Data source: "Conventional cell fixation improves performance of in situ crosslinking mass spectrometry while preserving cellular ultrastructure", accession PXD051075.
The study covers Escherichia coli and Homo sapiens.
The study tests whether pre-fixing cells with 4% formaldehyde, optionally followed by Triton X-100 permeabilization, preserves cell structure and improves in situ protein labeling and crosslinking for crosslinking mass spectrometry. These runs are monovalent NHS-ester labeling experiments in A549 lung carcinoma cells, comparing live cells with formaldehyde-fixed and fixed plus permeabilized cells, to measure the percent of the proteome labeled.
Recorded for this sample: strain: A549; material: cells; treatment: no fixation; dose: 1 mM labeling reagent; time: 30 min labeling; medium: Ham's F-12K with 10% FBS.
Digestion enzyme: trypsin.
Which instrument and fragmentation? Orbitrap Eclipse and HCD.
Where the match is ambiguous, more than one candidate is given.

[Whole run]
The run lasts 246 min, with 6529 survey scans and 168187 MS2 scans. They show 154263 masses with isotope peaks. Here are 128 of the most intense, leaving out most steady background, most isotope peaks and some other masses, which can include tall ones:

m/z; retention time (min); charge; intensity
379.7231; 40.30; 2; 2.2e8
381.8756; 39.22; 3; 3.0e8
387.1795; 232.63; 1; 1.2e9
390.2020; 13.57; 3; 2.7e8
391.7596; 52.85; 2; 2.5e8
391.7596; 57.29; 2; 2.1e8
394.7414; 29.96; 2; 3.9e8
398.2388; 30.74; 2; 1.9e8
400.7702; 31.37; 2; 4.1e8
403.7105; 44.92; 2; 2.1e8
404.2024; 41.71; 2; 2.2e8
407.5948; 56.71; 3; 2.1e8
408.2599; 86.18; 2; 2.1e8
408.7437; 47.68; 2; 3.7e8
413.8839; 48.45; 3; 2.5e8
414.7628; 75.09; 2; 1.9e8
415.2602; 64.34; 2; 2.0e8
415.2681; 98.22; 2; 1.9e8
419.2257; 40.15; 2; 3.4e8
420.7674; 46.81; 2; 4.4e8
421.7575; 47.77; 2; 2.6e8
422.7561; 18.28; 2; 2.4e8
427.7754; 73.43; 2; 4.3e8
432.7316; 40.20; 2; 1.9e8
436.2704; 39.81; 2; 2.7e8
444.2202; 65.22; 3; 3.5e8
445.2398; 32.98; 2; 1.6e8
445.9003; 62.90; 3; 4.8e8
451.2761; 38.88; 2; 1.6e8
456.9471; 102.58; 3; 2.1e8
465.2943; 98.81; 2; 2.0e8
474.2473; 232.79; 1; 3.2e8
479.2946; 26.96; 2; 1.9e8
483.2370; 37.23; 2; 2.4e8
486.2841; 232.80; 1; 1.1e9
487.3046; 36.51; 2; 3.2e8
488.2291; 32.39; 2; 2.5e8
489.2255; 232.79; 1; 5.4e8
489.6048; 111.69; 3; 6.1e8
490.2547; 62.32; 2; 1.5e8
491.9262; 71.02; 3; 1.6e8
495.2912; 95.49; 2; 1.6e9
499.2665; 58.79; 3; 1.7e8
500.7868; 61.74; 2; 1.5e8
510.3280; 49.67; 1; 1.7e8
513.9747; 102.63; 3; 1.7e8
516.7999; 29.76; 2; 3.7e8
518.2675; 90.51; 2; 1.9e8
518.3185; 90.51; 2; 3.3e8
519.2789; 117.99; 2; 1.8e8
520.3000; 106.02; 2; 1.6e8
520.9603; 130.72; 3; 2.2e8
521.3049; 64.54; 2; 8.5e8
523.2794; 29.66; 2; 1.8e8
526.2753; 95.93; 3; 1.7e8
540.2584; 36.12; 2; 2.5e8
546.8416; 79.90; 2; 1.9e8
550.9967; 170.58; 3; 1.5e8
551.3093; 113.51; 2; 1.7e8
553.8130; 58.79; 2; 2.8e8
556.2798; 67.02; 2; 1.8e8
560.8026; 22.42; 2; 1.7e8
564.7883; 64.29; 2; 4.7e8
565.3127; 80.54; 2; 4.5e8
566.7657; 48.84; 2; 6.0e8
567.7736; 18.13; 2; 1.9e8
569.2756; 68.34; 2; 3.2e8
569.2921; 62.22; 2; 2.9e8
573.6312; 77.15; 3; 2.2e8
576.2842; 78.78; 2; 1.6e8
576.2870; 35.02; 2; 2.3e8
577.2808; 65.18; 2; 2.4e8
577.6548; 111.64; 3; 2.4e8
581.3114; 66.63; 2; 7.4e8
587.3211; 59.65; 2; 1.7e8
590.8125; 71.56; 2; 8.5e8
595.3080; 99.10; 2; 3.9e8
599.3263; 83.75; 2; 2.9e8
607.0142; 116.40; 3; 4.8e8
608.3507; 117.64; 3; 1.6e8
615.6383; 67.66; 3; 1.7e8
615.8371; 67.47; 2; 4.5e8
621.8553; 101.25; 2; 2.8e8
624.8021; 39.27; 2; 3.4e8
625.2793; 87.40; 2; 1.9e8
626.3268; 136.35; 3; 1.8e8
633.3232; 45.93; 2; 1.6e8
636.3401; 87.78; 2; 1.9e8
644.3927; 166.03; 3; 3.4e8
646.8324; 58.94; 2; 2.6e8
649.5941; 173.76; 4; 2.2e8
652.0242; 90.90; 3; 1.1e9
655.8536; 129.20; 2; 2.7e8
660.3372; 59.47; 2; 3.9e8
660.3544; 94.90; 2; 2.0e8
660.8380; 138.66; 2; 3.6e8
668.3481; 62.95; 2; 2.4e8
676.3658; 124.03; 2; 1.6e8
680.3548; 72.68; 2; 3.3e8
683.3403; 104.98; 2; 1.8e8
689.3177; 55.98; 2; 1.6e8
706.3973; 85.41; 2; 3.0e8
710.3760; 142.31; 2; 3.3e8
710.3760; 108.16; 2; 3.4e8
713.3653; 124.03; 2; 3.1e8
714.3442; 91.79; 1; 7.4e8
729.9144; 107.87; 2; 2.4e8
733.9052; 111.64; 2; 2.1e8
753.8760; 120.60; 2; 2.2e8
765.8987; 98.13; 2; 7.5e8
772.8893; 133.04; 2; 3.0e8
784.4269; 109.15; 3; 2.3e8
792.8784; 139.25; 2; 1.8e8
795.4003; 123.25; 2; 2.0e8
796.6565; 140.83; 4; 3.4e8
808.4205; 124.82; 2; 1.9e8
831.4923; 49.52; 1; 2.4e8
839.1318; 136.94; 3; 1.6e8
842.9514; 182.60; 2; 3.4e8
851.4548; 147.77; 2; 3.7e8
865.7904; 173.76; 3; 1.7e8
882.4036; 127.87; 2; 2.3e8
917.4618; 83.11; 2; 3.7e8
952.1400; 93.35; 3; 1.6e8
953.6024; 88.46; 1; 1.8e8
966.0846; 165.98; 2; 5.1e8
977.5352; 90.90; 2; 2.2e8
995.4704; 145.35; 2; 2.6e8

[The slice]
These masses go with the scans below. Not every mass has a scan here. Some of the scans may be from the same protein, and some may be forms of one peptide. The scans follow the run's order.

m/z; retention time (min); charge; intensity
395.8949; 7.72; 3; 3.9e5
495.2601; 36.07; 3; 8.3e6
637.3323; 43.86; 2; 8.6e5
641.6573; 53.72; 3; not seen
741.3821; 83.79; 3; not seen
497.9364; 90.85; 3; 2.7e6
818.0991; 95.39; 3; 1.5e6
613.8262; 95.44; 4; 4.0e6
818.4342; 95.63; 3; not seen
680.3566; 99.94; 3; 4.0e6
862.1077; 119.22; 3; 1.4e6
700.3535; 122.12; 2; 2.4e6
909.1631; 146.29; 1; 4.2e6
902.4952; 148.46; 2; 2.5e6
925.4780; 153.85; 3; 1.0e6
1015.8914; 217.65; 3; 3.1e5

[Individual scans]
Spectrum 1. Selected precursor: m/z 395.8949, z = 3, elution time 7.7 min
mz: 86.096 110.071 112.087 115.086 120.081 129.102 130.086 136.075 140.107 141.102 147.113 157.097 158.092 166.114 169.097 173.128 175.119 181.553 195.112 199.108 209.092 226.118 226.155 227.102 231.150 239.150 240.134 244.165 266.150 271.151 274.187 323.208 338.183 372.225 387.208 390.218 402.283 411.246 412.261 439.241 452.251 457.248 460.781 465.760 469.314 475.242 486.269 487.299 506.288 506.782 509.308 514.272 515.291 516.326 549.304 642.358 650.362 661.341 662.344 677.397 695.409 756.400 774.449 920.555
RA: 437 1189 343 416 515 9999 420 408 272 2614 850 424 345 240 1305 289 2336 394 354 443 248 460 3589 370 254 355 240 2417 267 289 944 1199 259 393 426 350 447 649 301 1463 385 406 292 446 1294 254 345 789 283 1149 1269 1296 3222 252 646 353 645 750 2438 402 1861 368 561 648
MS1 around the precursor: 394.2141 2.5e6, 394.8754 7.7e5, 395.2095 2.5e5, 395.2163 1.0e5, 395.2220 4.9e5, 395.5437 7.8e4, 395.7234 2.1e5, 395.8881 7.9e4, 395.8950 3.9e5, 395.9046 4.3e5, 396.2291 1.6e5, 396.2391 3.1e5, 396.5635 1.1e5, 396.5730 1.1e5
Fragment matches: y1 +R (175.119), y2 +V (274.187), y3 +K (402.283), y4 +N (516.326), y7++ +REE (465.760), y8++ +V (515.291), b2 +GV (157.097), b9++ (506.288), y1-NH3 (158.092), y6-H2O (756.400), y7-NH3++ (457.248), y8-NH3++ (506.782), a2 (129.102), parent-NH3+++ (390.218), R-NH3 immonium (112.087)
Call: GVVREENKVR
Confidence: 99%
Runners-up: none

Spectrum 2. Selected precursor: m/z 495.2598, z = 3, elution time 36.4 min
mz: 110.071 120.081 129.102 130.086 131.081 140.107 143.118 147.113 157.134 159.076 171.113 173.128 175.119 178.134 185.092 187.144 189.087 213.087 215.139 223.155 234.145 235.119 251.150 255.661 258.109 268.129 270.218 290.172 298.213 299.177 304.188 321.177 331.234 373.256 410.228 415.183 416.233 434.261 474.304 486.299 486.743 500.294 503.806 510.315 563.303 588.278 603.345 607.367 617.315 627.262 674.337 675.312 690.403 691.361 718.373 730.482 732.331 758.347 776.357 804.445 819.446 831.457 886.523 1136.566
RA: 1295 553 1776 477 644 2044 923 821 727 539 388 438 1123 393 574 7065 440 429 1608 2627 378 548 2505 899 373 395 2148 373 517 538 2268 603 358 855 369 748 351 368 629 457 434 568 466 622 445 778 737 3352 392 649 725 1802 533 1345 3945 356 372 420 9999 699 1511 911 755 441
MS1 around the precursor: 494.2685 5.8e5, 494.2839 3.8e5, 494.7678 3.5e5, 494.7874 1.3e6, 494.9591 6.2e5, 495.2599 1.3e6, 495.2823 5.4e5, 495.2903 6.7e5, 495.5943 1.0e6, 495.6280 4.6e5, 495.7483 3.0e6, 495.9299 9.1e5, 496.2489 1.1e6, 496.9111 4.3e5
Fragment matches: y1 +R (175.119), y3 +VV (373.256), y4 +H (510.315), y4++ (255.661), y5 +P (607.367), y5++ (304.188), y7 +PD (819.446), y7++ (410.228), y10 +STE (1136.566), y11++ +P (617.315), b2 +HL (251.150), a2 (223.155), PSTE internal (415.183), PSTEPD internal (627.262), H immonium (110.071)
Call: HLPSTEPDPHVVR
Confidence: 99%
Runners-up: none

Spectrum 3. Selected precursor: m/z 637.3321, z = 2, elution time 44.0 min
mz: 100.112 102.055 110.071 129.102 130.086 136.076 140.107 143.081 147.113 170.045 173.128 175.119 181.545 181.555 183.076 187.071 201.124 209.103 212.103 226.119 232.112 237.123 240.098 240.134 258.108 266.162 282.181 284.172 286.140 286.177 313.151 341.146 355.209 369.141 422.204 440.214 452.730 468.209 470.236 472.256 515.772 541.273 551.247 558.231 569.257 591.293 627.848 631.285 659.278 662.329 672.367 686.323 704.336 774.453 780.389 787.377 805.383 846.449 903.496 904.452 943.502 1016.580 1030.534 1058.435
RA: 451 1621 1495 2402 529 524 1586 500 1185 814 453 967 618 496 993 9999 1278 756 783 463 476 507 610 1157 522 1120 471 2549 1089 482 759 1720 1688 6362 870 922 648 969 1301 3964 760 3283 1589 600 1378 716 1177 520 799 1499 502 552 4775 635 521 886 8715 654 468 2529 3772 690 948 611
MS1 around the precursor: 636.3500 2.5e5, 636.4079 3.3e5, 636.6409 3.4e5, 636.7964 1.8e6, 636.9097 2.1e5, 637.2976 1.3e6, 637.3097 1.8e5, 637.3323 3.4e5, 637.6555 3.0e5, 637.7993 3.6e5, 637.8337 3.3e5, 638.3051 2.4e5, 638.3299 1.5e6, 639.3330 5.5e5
Fragment matches: y1 +R (175.119), y5 (591.293), y6 +A (662.329), y7 +K(+56.03) (846.449), y8 +P (943.502), y8++ (472.256), y9 +S (1030.534), y9++ (515.772), b2 +AA (143.081), b3-H2O (226.119), b4-H2O (313.151), b11-H2O++ (541.273)
Call: AATSPK(+56.03)ATMSPR
Confidence: 90%
Runners-up: none

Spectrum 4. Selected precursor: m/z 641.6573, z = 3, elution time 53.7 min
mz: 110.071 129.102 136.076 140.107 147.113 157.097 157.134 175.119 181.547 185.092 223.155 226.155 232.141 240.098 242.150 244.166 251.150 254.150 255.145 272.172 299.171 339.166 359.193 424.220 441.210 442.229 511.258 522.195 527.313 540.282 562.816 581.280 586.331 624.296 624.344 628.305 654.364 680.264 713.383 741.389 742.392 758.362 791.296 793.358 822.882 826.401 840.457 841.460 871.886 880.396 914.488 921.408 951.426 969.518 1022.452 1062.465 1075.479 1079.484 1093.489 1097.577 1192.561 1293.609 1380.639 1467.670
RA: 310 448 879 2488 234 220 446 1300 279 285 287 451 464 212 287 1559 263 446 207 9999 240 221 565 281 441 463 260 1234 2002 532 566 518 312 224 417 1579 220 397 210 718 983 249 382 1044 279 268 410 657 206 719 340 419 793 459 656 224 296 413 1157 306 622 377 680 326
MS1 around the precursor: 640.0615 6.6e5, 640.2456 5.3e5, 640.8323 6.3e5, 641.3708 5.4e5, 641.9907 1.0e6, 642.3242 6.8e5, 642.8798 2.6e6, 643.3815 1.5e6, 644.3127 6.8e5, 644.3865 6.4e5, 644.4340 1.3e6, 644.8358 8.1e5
Fragment matches: y1 +R (175.119), y2 +P (272.172), y5 +HGD (581.280), y7 +PD (793.358), y9 +GT (951.426), y10 +Q (1079.484), y11 +L (1192.561), y12 +T (1293.609), b3 +K(+56.03)SS (359.193), b16++ (826.401), y2-NH3 (255.145), y10-NH3 (1062.465), b2-H2O (254.150), b4-H2O (442.229), b7-H2O (713.383), a1 (157.134), a2 (244.166), LQ internal (242.150), LQG internal (299.171), PDHGD internal (522.195), H immonium (110.071)
Call: K(+56.03)SSTVATLQGTPDHGDPR
Confidence: 85%
Runners-up: none

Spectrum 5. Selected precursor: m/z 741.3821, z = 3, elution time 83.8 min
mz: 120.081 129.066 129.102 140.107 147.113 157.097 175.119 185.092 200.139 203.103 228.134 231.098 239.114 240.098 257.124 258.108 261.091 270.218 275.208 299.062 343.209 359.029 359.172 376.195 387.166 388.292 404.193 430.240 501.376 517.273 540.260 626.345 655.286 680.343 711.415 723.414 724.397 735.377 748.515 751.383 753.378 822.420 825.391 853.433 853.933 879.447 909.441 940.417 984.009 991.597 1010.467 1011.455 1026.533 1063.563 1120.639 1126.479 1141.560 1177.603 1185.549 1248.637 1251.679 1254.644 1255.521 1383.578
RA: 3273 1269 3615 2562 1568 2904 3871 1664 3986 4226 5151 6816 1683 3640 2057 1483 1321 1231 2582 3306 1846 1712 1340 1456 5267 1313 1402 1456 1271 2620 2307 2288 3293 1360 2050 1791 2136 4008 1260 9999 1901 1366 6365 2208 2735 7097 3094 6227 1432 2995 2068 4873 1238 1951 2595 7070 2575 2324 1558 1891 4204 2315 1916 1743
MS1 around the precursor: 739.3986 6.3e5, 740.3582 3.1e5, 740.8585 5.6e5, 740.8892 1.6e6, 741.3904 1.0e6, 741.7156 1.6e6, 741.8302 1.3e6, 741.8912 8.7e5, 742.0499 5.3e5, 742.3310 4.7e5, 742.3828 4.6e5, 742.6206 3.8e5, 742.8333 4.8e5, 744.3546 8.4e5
Fragment matches: y1 +R (175.119), y3 +PA (343.209), y4 +S (430.240), y7 +PHS (751.383), y7++ (376.195), y8 +A (822.420), y9 +G (879.447), y10 +K(+56.03) (1063.563), y11 +N (1177.603), y12 +A (1248.637), y14++ +EQ (753.378), b2 +QQ (257.124), b3 +F (404.193), b4 +L (517.273), b15++ (853.433), y13-NH3++ (680.343), b2-H2O (239.114), b2-NH3 (240.098), b3-NH3 (387.166), b10-H2O (1141.560), parent-H2O+++ (735.377), F immonium (120.081), b15++ M+1 (853.933)
Call: QQFLSLEQANK(+56.03)GAPHSSPAR
Confidence: 90%
Runners-up: none

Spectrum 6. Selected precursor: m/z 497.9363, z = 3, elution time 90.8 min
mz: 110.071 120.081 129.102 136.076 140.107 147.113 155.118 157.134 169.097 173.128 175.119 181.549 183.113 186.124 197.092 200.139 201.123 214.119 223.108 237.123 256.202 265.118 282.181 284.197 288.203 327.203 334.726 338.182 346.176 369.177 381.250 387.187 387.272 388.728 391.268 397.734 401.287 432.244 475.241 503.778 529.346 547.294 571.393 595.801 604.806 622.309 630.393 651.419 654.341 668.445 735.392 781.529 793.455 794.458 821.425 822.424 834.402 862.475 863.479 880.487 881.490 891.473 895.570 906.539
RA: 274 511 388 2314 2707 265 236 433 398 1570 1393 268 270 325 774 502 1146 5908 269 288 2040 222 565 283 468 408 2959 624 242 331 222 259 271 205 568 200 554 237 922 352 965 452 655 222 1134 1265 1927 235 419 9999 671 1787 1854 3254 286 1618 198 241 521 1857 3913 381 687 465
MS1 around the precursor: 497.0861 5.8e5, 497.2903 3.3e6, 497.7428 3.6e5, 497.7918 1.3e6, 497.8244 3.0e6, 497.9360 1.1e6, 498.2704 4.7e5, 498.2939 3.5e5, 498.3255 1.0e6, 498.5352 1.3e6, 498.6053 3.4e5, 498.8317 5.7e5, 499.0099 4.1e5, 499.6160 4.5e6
Fragment matches: y1 +R (175.119), y2 +Y (338.182), y3 +H (475.241), y4 +F (622.309), y5 +L (735.392), y6 +S (822.424), y7++ +K(+56.03) (503.778), y8++ +S (547.294), y9++ +D (604.806), y10++ +V (654.341), b2 +K(+56.03)V (284.197), y9-H2O++ (595.801), a1 (157.134), a2 (256.202), DSK(+56.03)-H2O internal (369.177), DSK(+56.03) internal (387.187), H immonium (110.071), F immonium (120.081), Y immonium (136.076)
Call: K(+56.03)VDSK(+56.03)SLFHYR
Confidence: 90%
Runners-up: none

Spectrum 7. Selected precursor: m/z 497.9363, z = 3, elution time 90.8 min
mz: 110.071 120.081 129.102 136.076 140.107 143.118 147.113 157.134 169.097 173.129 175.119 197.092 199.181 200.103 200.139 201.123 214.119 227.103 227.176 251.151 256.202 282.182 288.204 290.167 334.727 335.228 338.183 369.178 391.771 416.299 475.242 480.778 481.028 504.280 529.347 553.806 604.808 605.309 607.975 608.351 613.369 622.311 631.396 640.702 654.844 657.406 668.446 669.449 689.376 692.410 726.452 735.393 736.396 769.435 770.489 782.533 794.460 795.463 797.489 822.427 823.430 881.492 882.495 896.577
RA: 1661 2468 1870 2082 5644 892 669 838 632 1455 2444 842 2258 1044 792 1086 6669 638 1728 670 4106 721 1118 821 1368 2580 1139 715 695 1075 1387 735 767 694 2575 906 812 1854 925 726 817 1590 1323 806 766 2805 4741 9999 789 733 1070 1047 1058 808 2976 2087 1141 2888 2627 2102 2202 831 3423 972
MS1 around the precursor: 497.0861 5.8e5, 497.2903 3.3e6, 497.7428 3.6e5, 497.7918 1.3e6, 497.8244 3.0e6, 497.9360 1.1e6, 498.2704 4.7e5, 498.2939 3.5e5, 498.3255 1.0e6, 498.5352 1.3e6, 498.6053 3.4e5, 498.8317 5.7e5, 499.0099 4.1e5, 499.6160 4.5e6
The same precursor as scan 6 and at about the same time. Shared peaks include scan 6's y1, y2, y3, y4, y5, y6 and y9++.
Fragment matches: y1 +R (175.119), y2 +Y (338.183), y3 +H (475.242), y4 +F (622.311), y5 +L (735.393), y6 +S (822.427), y9++ +DSK(+56.03) (604.808), a1 (157.134), a2 (256.202), H immonium (110.071), F immonium (120.081), Y immonium (136.076), y6 M+1 (823.430)
Call: K(+56.03)VDSK(+56.03)SLFHYR
Confidence: 70%
Runners-up: none

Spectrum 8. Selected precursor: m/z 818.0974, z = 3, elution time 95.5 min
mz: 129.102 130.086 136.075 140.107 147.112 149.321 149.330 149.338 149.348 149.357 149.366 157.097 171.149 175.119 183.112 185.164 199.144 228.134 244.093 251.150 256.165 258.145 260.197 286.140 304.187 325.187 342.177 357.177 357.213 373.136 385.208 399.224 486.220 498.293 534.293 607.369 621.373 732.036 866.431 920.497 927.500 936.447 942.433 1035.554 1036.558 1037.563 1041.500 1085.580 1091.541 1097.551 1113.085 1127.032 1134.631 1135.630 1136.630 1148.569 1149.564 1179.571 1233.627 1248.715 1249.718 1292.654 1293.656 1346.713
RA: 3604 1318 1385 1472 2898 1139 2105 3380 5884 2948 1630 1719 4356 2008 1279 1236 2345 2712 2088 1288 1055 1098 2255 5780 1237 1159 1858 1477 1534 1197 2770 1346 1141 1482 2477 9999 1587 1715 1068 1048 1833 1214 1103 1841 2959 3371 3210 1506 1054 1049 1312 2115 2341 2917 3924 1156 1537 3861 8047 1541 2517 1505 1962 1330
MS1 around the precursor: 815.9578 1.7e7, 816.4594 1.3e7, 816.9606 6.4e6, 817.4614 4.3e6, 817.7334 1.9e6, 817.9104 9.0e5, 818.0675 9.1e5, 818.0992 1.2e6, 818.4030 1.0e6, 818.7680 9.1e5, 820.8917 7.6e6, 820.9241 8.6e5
Fragment matches: y1 +R (175.119), y5 (607.369), y5++ (304.187), y11 (1233.627), y12 +L (1346.713), y16++ (927.500), y19++ +EEI (1113.085), b2 +IN (228.134), b3 +E (357.177), b4 +E (486.220), PST internal (286.140), NEE internal (373.136), LPST internal (399.224)
Call: INEEISVK(+56.03)HLPSTEPDPHVVR
Confidence: 35%
Runners-up: none

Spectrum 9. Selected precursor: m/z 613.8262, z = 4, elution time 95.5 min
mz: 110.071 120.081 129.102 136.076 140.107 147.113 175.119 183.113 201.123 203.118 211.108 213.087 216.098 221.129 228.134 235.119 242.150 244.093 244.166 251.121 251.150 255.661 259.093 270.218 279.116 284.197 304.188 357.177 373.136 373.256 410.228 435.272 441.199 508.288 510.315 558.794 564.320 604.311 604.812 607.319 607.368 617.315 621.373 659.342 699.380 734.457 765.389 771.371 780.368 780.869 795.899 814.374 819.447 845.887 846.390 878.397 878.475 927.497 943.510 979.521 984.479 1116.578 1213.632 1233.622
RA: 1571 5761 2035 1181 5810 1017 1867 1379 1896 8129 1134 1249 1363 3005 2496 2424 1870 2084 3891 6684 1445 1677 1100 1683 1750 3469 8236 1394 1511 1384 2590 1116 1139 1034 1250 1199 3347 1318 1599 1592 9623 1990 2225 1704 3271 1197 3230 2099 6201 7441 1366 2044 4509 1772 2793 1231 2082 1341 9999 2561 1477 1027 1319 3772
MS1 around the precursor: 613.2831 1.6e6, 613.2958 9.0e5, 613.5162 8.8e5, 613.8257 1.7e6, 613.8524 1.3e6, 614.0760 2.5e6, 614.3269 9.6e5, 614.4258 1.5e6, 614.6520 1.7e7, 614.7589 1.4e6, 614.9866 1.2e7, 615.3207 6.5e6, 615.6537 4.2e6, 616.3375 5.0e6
Fragment matches: y1 +R (175.119), y3 +VV (373.256), y4 +H (510.315), y4++ (255.661), y5 +P (607.368), y5++ (304.188), y7 +PD (819.447), y7++ (410.228), y11 (1233.622), y11++ (617.315), y16++ (927.497), y18+++ +EI (699.380), b2 +IN (228.134), b3 +E (357.177), b2-NH3 (211.108), NEE internal (373.136), K(+56.03)HL internal (435.272), SVK(+56.03)H internal (508.288), H immonium (110.071)
Call: INEEISVK(+56.03)HLPSTEPDPHVVR
Confidence: 30%
Runners-up: none

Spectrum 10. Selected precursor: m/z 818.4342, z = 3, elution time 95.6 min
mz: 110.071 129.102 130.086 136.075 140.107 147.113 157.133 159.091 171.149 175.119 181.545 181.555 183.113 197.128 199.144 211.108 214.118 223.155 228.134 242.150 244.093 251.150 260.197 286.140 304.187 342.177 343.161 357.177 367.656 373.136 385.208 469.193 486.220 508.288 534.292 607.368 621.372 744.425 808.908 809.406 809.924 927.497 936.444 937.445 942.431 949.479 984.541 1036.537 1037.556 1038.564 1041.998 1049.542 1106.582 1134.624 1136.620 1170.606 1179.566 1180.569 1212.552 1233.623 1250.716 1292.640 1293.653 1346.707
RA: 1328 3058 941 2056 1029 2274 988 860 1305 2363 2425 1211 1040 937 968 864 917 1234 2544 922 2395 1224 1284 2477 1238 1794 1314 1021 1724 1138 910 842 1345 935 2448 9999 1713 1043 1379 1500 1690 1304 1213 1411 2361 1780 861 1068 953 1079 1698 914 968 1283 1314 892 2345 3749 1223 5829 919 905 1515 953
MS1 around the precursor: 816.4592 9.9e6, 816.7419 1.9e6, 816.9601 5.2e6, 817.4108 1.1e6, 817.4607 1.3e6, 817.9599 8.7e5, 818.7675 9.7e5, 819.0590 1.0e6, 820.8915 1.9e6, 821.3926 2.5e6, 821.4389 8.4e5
Fragment matches: y1 +R (175.119), y5 (607.368), y5++ (304.187), y9 (1049.542), y11 +PS (1233.623), y12 +L (1346.707), y16++ (927.497), b2 +IN (228.134), b3 +E (357.177), b4 +E (486.220), b9 (1106.582), b2-NH3 (211.108), b4-NH3 (469.193), b14-NH3++ (808.908), PST internal (286.140), NEE internal (373.136), SVK(+56.03)H internal (508.288), H immonium (110.071), b14-NH3++ M+1 (809.406)
Call: INEEISVK(+56.03)HLPSTEPDPHVVR selected as M+1
Confidence: 40%
Runners-up: none

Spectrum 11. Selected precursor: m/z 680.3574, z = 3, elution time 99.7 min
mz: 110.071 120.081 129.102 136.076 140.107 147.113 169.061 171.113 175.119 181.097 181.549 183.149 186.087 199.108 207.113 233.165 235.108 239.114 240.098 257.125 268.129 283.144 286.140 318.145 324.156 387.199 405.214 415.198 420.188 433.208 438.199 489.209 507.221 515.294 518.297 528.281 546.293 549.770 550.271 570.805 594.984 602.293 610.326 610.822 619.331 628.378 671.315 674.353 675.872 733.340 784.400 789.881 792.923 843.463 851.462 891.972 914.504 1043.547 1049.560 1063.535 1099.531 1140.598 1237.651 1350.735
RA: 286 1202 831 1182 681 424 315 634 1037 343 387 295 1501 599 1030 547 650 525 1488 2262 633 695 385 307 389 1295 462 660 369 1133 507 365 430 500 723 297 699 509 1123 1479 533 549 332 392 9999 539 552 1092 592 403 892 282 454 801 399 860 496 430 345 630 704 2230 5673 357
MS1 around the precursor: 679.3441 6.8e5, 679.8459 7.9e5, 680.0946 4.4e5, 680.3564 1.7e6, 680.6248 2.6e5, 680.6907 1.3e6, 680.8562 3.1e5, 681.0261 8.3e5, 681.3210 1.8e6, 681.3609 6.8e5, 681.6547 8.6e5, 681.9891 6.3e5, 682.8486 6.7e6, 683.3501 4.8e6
Fragment matches: y1 +R (175.119), y3 +PD (387.199), y4 +K (515.294), y5 +L (628.378), y7 +SQ (843.463), y8 +A (914.504), y9 +E (1043.547), y10 +P (1140.598), y10++ (570.805), y11 +P (1237.651), y11++ (619.331), y12 +L (1350.735), y12++ (675.872), y14++ +SF (792.923), y16++ +PT (891.972), y16+++ (594.984), b2 +QG (186.087), b3 +A (257.125), y11-H2O++ (610.326), y11-NH3++ (610.822), b2-NH3 (169.061), b3-H2O (239.114), b3-NH3 (240.098), b5-NH3 (438.199), b7-H2O (671.315), b8-H2O (784.400), parent-H2O+++ (674.353), PT-CO internal (171.113), PT-H2O internal (181.097), PT internal (199.108), SF-CO internal (207.113), SF internal (235.108), PTS-H2O internal (268.129), PTS internal (286.140), PPE internal (324.156), PTSF internal (433.208), PTSFL internal (546.293), F immonium (120.081)
Call: QGAPTSFLPPEASQLKPDR
Confidence: 99%
Runners-up: none

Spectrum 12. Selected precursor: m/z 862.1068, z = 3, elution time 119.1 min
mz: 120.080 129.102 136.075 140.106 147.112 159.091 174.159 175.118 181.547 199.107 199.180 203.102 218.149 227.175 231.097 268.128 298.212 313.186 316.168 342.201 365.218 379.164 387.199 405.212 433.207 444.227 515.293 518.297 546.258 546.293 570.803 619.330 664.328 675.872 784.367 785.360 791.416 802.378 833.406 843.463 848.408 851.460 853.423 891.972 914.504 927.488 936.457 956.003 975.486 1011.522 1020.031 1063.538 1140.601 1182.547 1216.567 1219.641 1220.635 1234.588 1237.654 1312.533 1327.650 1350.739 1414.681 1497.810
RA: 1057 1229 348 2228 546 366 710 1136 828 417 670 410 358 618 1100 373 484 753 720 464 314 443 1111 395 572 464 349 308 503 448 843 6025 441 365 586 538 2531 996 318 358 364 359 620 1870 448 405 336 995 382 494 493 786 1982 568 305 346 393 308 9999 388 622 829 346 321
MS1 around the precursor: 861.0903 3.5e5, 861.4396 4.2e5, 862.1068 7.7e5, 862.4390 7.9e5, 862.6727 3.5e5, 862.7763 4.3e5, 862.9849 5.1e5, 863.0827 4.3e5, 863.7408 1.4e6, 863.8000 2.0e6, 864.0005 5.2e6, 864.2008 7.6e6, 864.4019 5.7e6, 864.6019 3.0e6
Relative to scan 11, this peptide measures about 545.25 Da heavier. Shared peaks include that scan's y8, y10, y10++, y11, y11++, y12, y12++ and y16++. Shifted by that mass: scan 11's b3 to 802.378 (b7 here).
Fragment matches: y1 +R (175.118), y3 +PD (387.199), y4 +K (515.293), y7 +SQL (843.463), y8 +A (914.504), y10 +PE (1140.601), y10++ (570.803), y11 +P (1237.654), y11++ (619.330), y12 +L (1350.739), y12++ (675.872), y13 +F (1497.810), y16++ +PTS (891.972), y17++ +A (927.488), y18++ +G (956.003), y19++ +Q (1020.031), b2 +TE (231.097), b4 +MK(+56.03) (546.258), b7 +QGA (802.378), b11 (1234.588), y11-H2O (1219.641), y11-NH3 (1220.635), y19-NH3++ (1011.522), b7-H2O (784.367), b11-H2O (1216.567), a2 (203.102), PT internal (199.107), K(+56.03)Q internal (313.186), MK(+56.03) internal (316.168), PTSF internal (433.207), MK(+56.03)Q internal (444.227), PTSFL internal (546.293), F immonium (120.080)
Call: TEMK(+56.03)QGAPTSFLPPEASQLKPDR
Confidence: 90%
Runners-up: none

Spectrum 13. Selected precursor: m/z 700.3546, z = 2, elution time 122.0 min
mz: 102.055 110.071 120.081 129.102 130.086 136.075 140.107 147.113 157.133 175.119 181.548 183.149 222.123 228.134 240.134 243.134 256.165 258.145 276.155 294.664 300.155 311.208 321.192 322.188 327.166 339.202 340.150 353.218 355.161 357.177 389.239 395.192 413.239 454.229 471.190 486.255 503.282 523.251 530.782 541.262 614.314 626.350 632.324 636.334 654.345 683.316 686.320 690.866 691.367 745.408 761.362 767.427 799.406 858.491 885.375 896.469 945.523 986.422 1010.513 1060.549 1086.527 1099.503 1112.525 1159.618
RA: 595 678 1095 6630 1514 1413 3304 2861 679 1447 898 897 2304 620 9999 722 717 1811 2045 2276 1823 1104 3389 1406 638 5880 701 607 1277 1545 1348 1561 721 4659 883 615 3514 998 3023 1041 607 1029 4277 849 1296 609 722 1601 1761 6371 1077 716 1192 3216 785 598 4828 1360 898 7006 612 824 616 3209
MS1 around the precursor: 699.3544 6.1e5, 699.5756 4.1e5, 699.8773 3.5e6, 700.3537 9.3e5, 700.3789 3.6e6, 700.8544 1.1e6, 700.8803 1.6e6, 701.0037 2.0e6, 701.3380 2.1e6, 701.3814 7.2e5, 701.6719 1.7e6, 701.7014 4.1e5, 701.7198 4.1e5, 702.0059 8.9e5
Fragment matches: y1 +K (147.113), y2 +E (276.155), y3 +I (389.239), y4 +N (503.282), y1-H2O (129.102), y1-NH3 (130.086), y2-H2O (258.145), y4-NH3 (486.255), a1 (102.055), F immonium (120.081)
Call: EFQESFKNIEK selected as M+1
Confidence: 20%
Runners-up: TPTMK(+56.03)PSPSQNR [10%]

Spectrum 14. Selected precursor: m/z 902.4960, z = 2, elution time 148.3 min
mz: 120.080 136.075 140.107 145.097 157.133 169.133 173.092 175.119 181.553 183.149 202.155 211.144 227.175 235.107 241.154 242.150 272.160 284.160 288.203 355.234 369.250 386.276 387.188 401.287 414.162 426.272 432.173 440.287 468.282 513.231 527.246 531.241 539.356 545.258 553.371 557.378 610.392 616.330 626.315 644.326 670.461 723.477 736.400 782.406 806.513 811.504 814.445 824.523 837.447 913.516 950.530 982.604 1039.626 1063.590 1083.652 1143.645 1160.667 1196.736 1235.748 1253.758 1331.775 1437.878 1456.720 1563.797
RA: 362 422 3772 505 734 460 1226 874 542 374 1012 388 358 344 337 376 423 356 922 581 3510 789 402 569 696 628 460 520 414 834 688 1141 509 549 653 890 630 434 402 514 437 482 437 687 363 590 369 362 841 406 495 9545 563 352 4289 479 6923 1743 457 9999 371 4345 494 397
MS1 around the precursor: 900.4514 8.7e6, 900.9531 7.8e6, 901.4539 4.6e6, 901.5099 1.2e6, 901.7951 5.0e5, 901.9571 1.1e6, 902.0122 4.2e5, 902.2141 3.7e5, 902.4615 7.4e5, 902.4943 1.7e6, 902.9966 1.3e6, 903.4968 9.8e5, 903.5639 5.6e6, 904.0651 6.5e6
Fragment matches: y6 (736.400), y7 +T (837.447), y8 +L (950.530), y10 +PL (1160.667), b2 +TA (173.092), b3 +V (272.160), b4 +D (387.188), b6 +SG (531.241), b7 +I (644.326), y10-NH3 (1143.645), b6-H2O (513.231), b7-H2O (626.315), a2 (145.097), a7 (616.330), F immonium (120.080)
Call: TAVDSGIPLLTNFQVTK
Confidence: 99%
Runners-up: none

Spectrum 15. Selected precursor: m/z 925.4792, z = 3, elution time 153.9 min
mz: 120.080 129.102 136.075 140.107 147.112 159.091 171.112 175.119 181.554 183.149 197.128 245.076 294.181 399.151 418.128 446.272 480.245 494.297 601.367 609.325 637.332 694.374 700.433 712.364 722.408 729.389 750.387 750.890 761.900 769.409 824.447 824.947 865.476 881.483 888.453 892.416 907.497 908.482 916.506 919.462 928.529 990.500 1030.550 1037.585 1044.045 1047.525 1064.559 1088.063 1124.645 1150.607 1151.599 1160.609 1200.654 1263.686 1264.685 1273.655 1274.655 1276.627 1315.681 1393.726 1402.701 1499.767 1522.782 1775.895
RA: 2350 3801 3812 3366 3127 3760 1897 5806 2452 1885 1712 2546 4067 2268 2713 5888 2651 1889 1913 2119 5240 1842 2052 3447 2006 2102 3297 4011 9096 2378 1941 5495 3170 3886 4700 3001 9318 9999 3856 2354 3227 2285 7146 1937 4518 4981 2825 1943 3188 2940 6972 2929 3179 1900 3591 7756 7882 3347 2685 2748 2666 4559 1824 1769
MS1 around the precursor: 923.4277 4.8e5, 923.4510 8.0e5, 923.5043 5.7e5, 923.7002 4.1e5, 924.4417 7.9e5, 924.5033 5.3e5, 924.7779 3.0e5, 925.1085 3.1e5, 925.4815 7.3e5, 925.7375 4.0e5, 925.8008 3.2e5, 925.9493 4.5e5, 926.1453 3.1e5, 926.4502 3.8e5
Fragment matches: y1 +R (175.119), y5 (601.367), y6 +V (700.433), y8 +SE (916.506), y9 +N (1030.550), y11 +GI (1200.654), y12 +D (1315.681), y13 +S (1402.701), y14 +P (1499.767), y14++ (750.387), b6 (919.462), b7 +A (990.500), b8 +G (1047.525), b9 +I (1160.609), b10 +N (1274.655), Y immonium (136.075), W immonium (159.091), y14++ M+1 (750.890)
Call: KK(+56.03)EQWYAGINPSDGINSEVLEAIR selected as M+1
Confidence: 60%
Runners-up: K(+56.03)KEQWYAGINPSDGINSEVLEAIR selected as M+1 [10%]

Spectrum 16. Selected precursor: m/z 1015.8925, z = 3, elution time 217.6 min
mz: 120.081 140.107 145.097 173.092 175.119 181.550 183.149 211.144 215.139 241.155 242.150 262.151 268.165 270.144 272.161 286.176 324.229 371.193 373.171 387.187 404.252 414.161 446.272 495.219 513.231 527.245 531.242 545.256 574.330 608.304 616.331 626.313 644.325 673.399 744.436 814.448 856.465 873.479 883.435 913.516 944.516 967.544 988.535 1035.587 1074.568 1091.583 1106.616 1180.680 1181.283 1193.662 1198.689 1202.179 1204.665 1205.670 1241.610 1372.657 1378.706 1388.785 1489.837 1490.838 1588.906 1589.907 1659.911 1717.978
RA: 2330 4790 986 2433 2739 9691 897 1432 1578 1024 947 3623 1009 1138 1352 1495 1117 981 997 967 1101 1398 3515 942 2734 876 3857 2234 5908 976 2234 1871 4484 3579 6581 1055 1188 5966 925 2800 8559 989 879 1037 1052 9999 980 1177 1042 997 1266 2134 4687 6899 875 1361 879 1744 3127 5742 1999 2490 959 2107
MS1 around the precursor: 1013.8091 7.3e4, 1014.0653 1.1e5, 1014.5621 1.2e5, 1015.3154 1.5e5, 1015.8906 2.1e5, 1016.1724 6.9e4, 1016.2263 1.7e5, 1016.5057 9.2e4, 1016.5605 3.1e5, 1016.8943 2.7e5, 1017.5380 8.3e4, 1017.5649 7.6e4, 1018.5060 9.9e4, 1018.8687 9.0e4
Compared with scan 14, this peptide measures about 1241.68 Da heavier. Recurring here: that scan's b2, b3, b4, b6 and b7.
Fragment matches: y1 +R (175.119), y2 +S (262.151), y3 +K(+56.03) (446.272), y4 +Q (574.330), y5 +V (673.399), y6 +A (744.436), y7 +E (873.479), y8 +A (944.516), y9 +F (1091.583), y10 +L (1204.665), y11 +K(+56.03) (1388.785), y12 +T (1489.837), y13 +V (1588.906), b2 +TA (173.092), b3 +V (272.161), b4 +D (387.187), b6 +SG (531.242), b7 +I (644.325), b10 +PLL (967.544), b6-H2O (513.231), b7-H2O (626.313), a2 (145.097), a7 (616.331), IP-CO internal (183.149), IP internal (211.144), LT internal (215.139), GIP internal (268.165), TK(+56.03) internal (286.176), IPL internal (324.229), AEAV internal (371.193), AVDS internal (373.171), F immonium (120.081), y10 M+1 (1205.670), y13 M+1 (1589.907)
Call: TAVDSGIPLLTNFQVTK(+56.03)LFAEAVQK(+56.03)SR
Confidence: 90%
Runners-up: none

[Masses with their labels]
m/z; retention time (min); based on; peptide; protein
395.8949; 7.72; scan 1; GVVREENKVR; MISP
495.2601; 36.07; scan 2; HLPSTEPDPHVVR; HNRNPUL1
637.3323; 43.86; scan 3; AATSPK(+56.03)ATMSPR; MISP
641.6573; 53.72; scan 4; K(+56.03)SSTVATLQGTPDHGDPR; MISP
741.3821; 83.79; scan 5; QQFLSLEQANK(+56.03)GAPHSSPAR; MISP
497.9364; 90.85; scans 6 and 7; K(+56.03)VDSK(+56.03)SLFHYR; CPS1
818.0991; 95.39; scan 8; INEEISVK(+56.03)HLPSTEPDPHVVR (only a guess); HNRNPUL1, if the peptide is right
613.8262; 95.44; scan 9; INEEISVK(+56.03)HLPSTEPDPHVVR (only a guess); HNRNPUL1, if the peptide is right
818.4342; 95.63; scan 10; INEEISVK(+56.03)HLPSTEPDPHVVR selected as M+1 (only a guess); HNRNPUL1, if the peptide is right
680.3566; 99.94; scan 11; QGAPTSFLPPEASQLKPDR; HNRNPUL1
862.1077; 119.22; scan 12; TEMK(+56.03)QGAPTSFLPPEASQLKPDR; HNRNPUL1
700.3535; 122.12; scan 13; EFQESFKNIEK selected as M+1 (only a guess); -
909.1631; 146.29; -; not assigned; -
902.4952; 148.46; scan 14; TAVDSGIPLLTNFQVTK; CPS1
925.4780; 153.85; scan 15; KK(+56.03)EQWYAGINPSDGINSEVLEAIR selected as M+1 (uncertain); MISP, if the peptide is right
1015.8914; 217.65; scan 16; TAVDSGIPLLTNFQVTK(+56.03)LFAEAVQK(+56.03)SR; CPS1

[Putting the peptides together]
- Scans 1, 3, 4 and 5: 4 peptides of Mitotic interactor and substrate of PLK1 (MISP, Q8IVT2). These scans cover residues 154-171, 198-217, 253-262 and 457-468 of its 679 residues. Scan 15 may belong here too.
- Scans 2, 11 and 12: 3 peptides of Heterogeneous nuclear ribonucleoprotein U-like protein 1 (HNRNPUL1, Q9BUJ2). These scans cover residues 143-165 and 271-283 of its 856 residues. Scans 8, 9 and 10 may belong here too.
- Scans 6, 14 and 16: 3 peptides of Carbamoyl-phosphate synthase [ammonia], mitochondrial (CPS1, P31327). These scans cover residues 1455-1492 of its 1500 residues. Scan 7 may belong here too.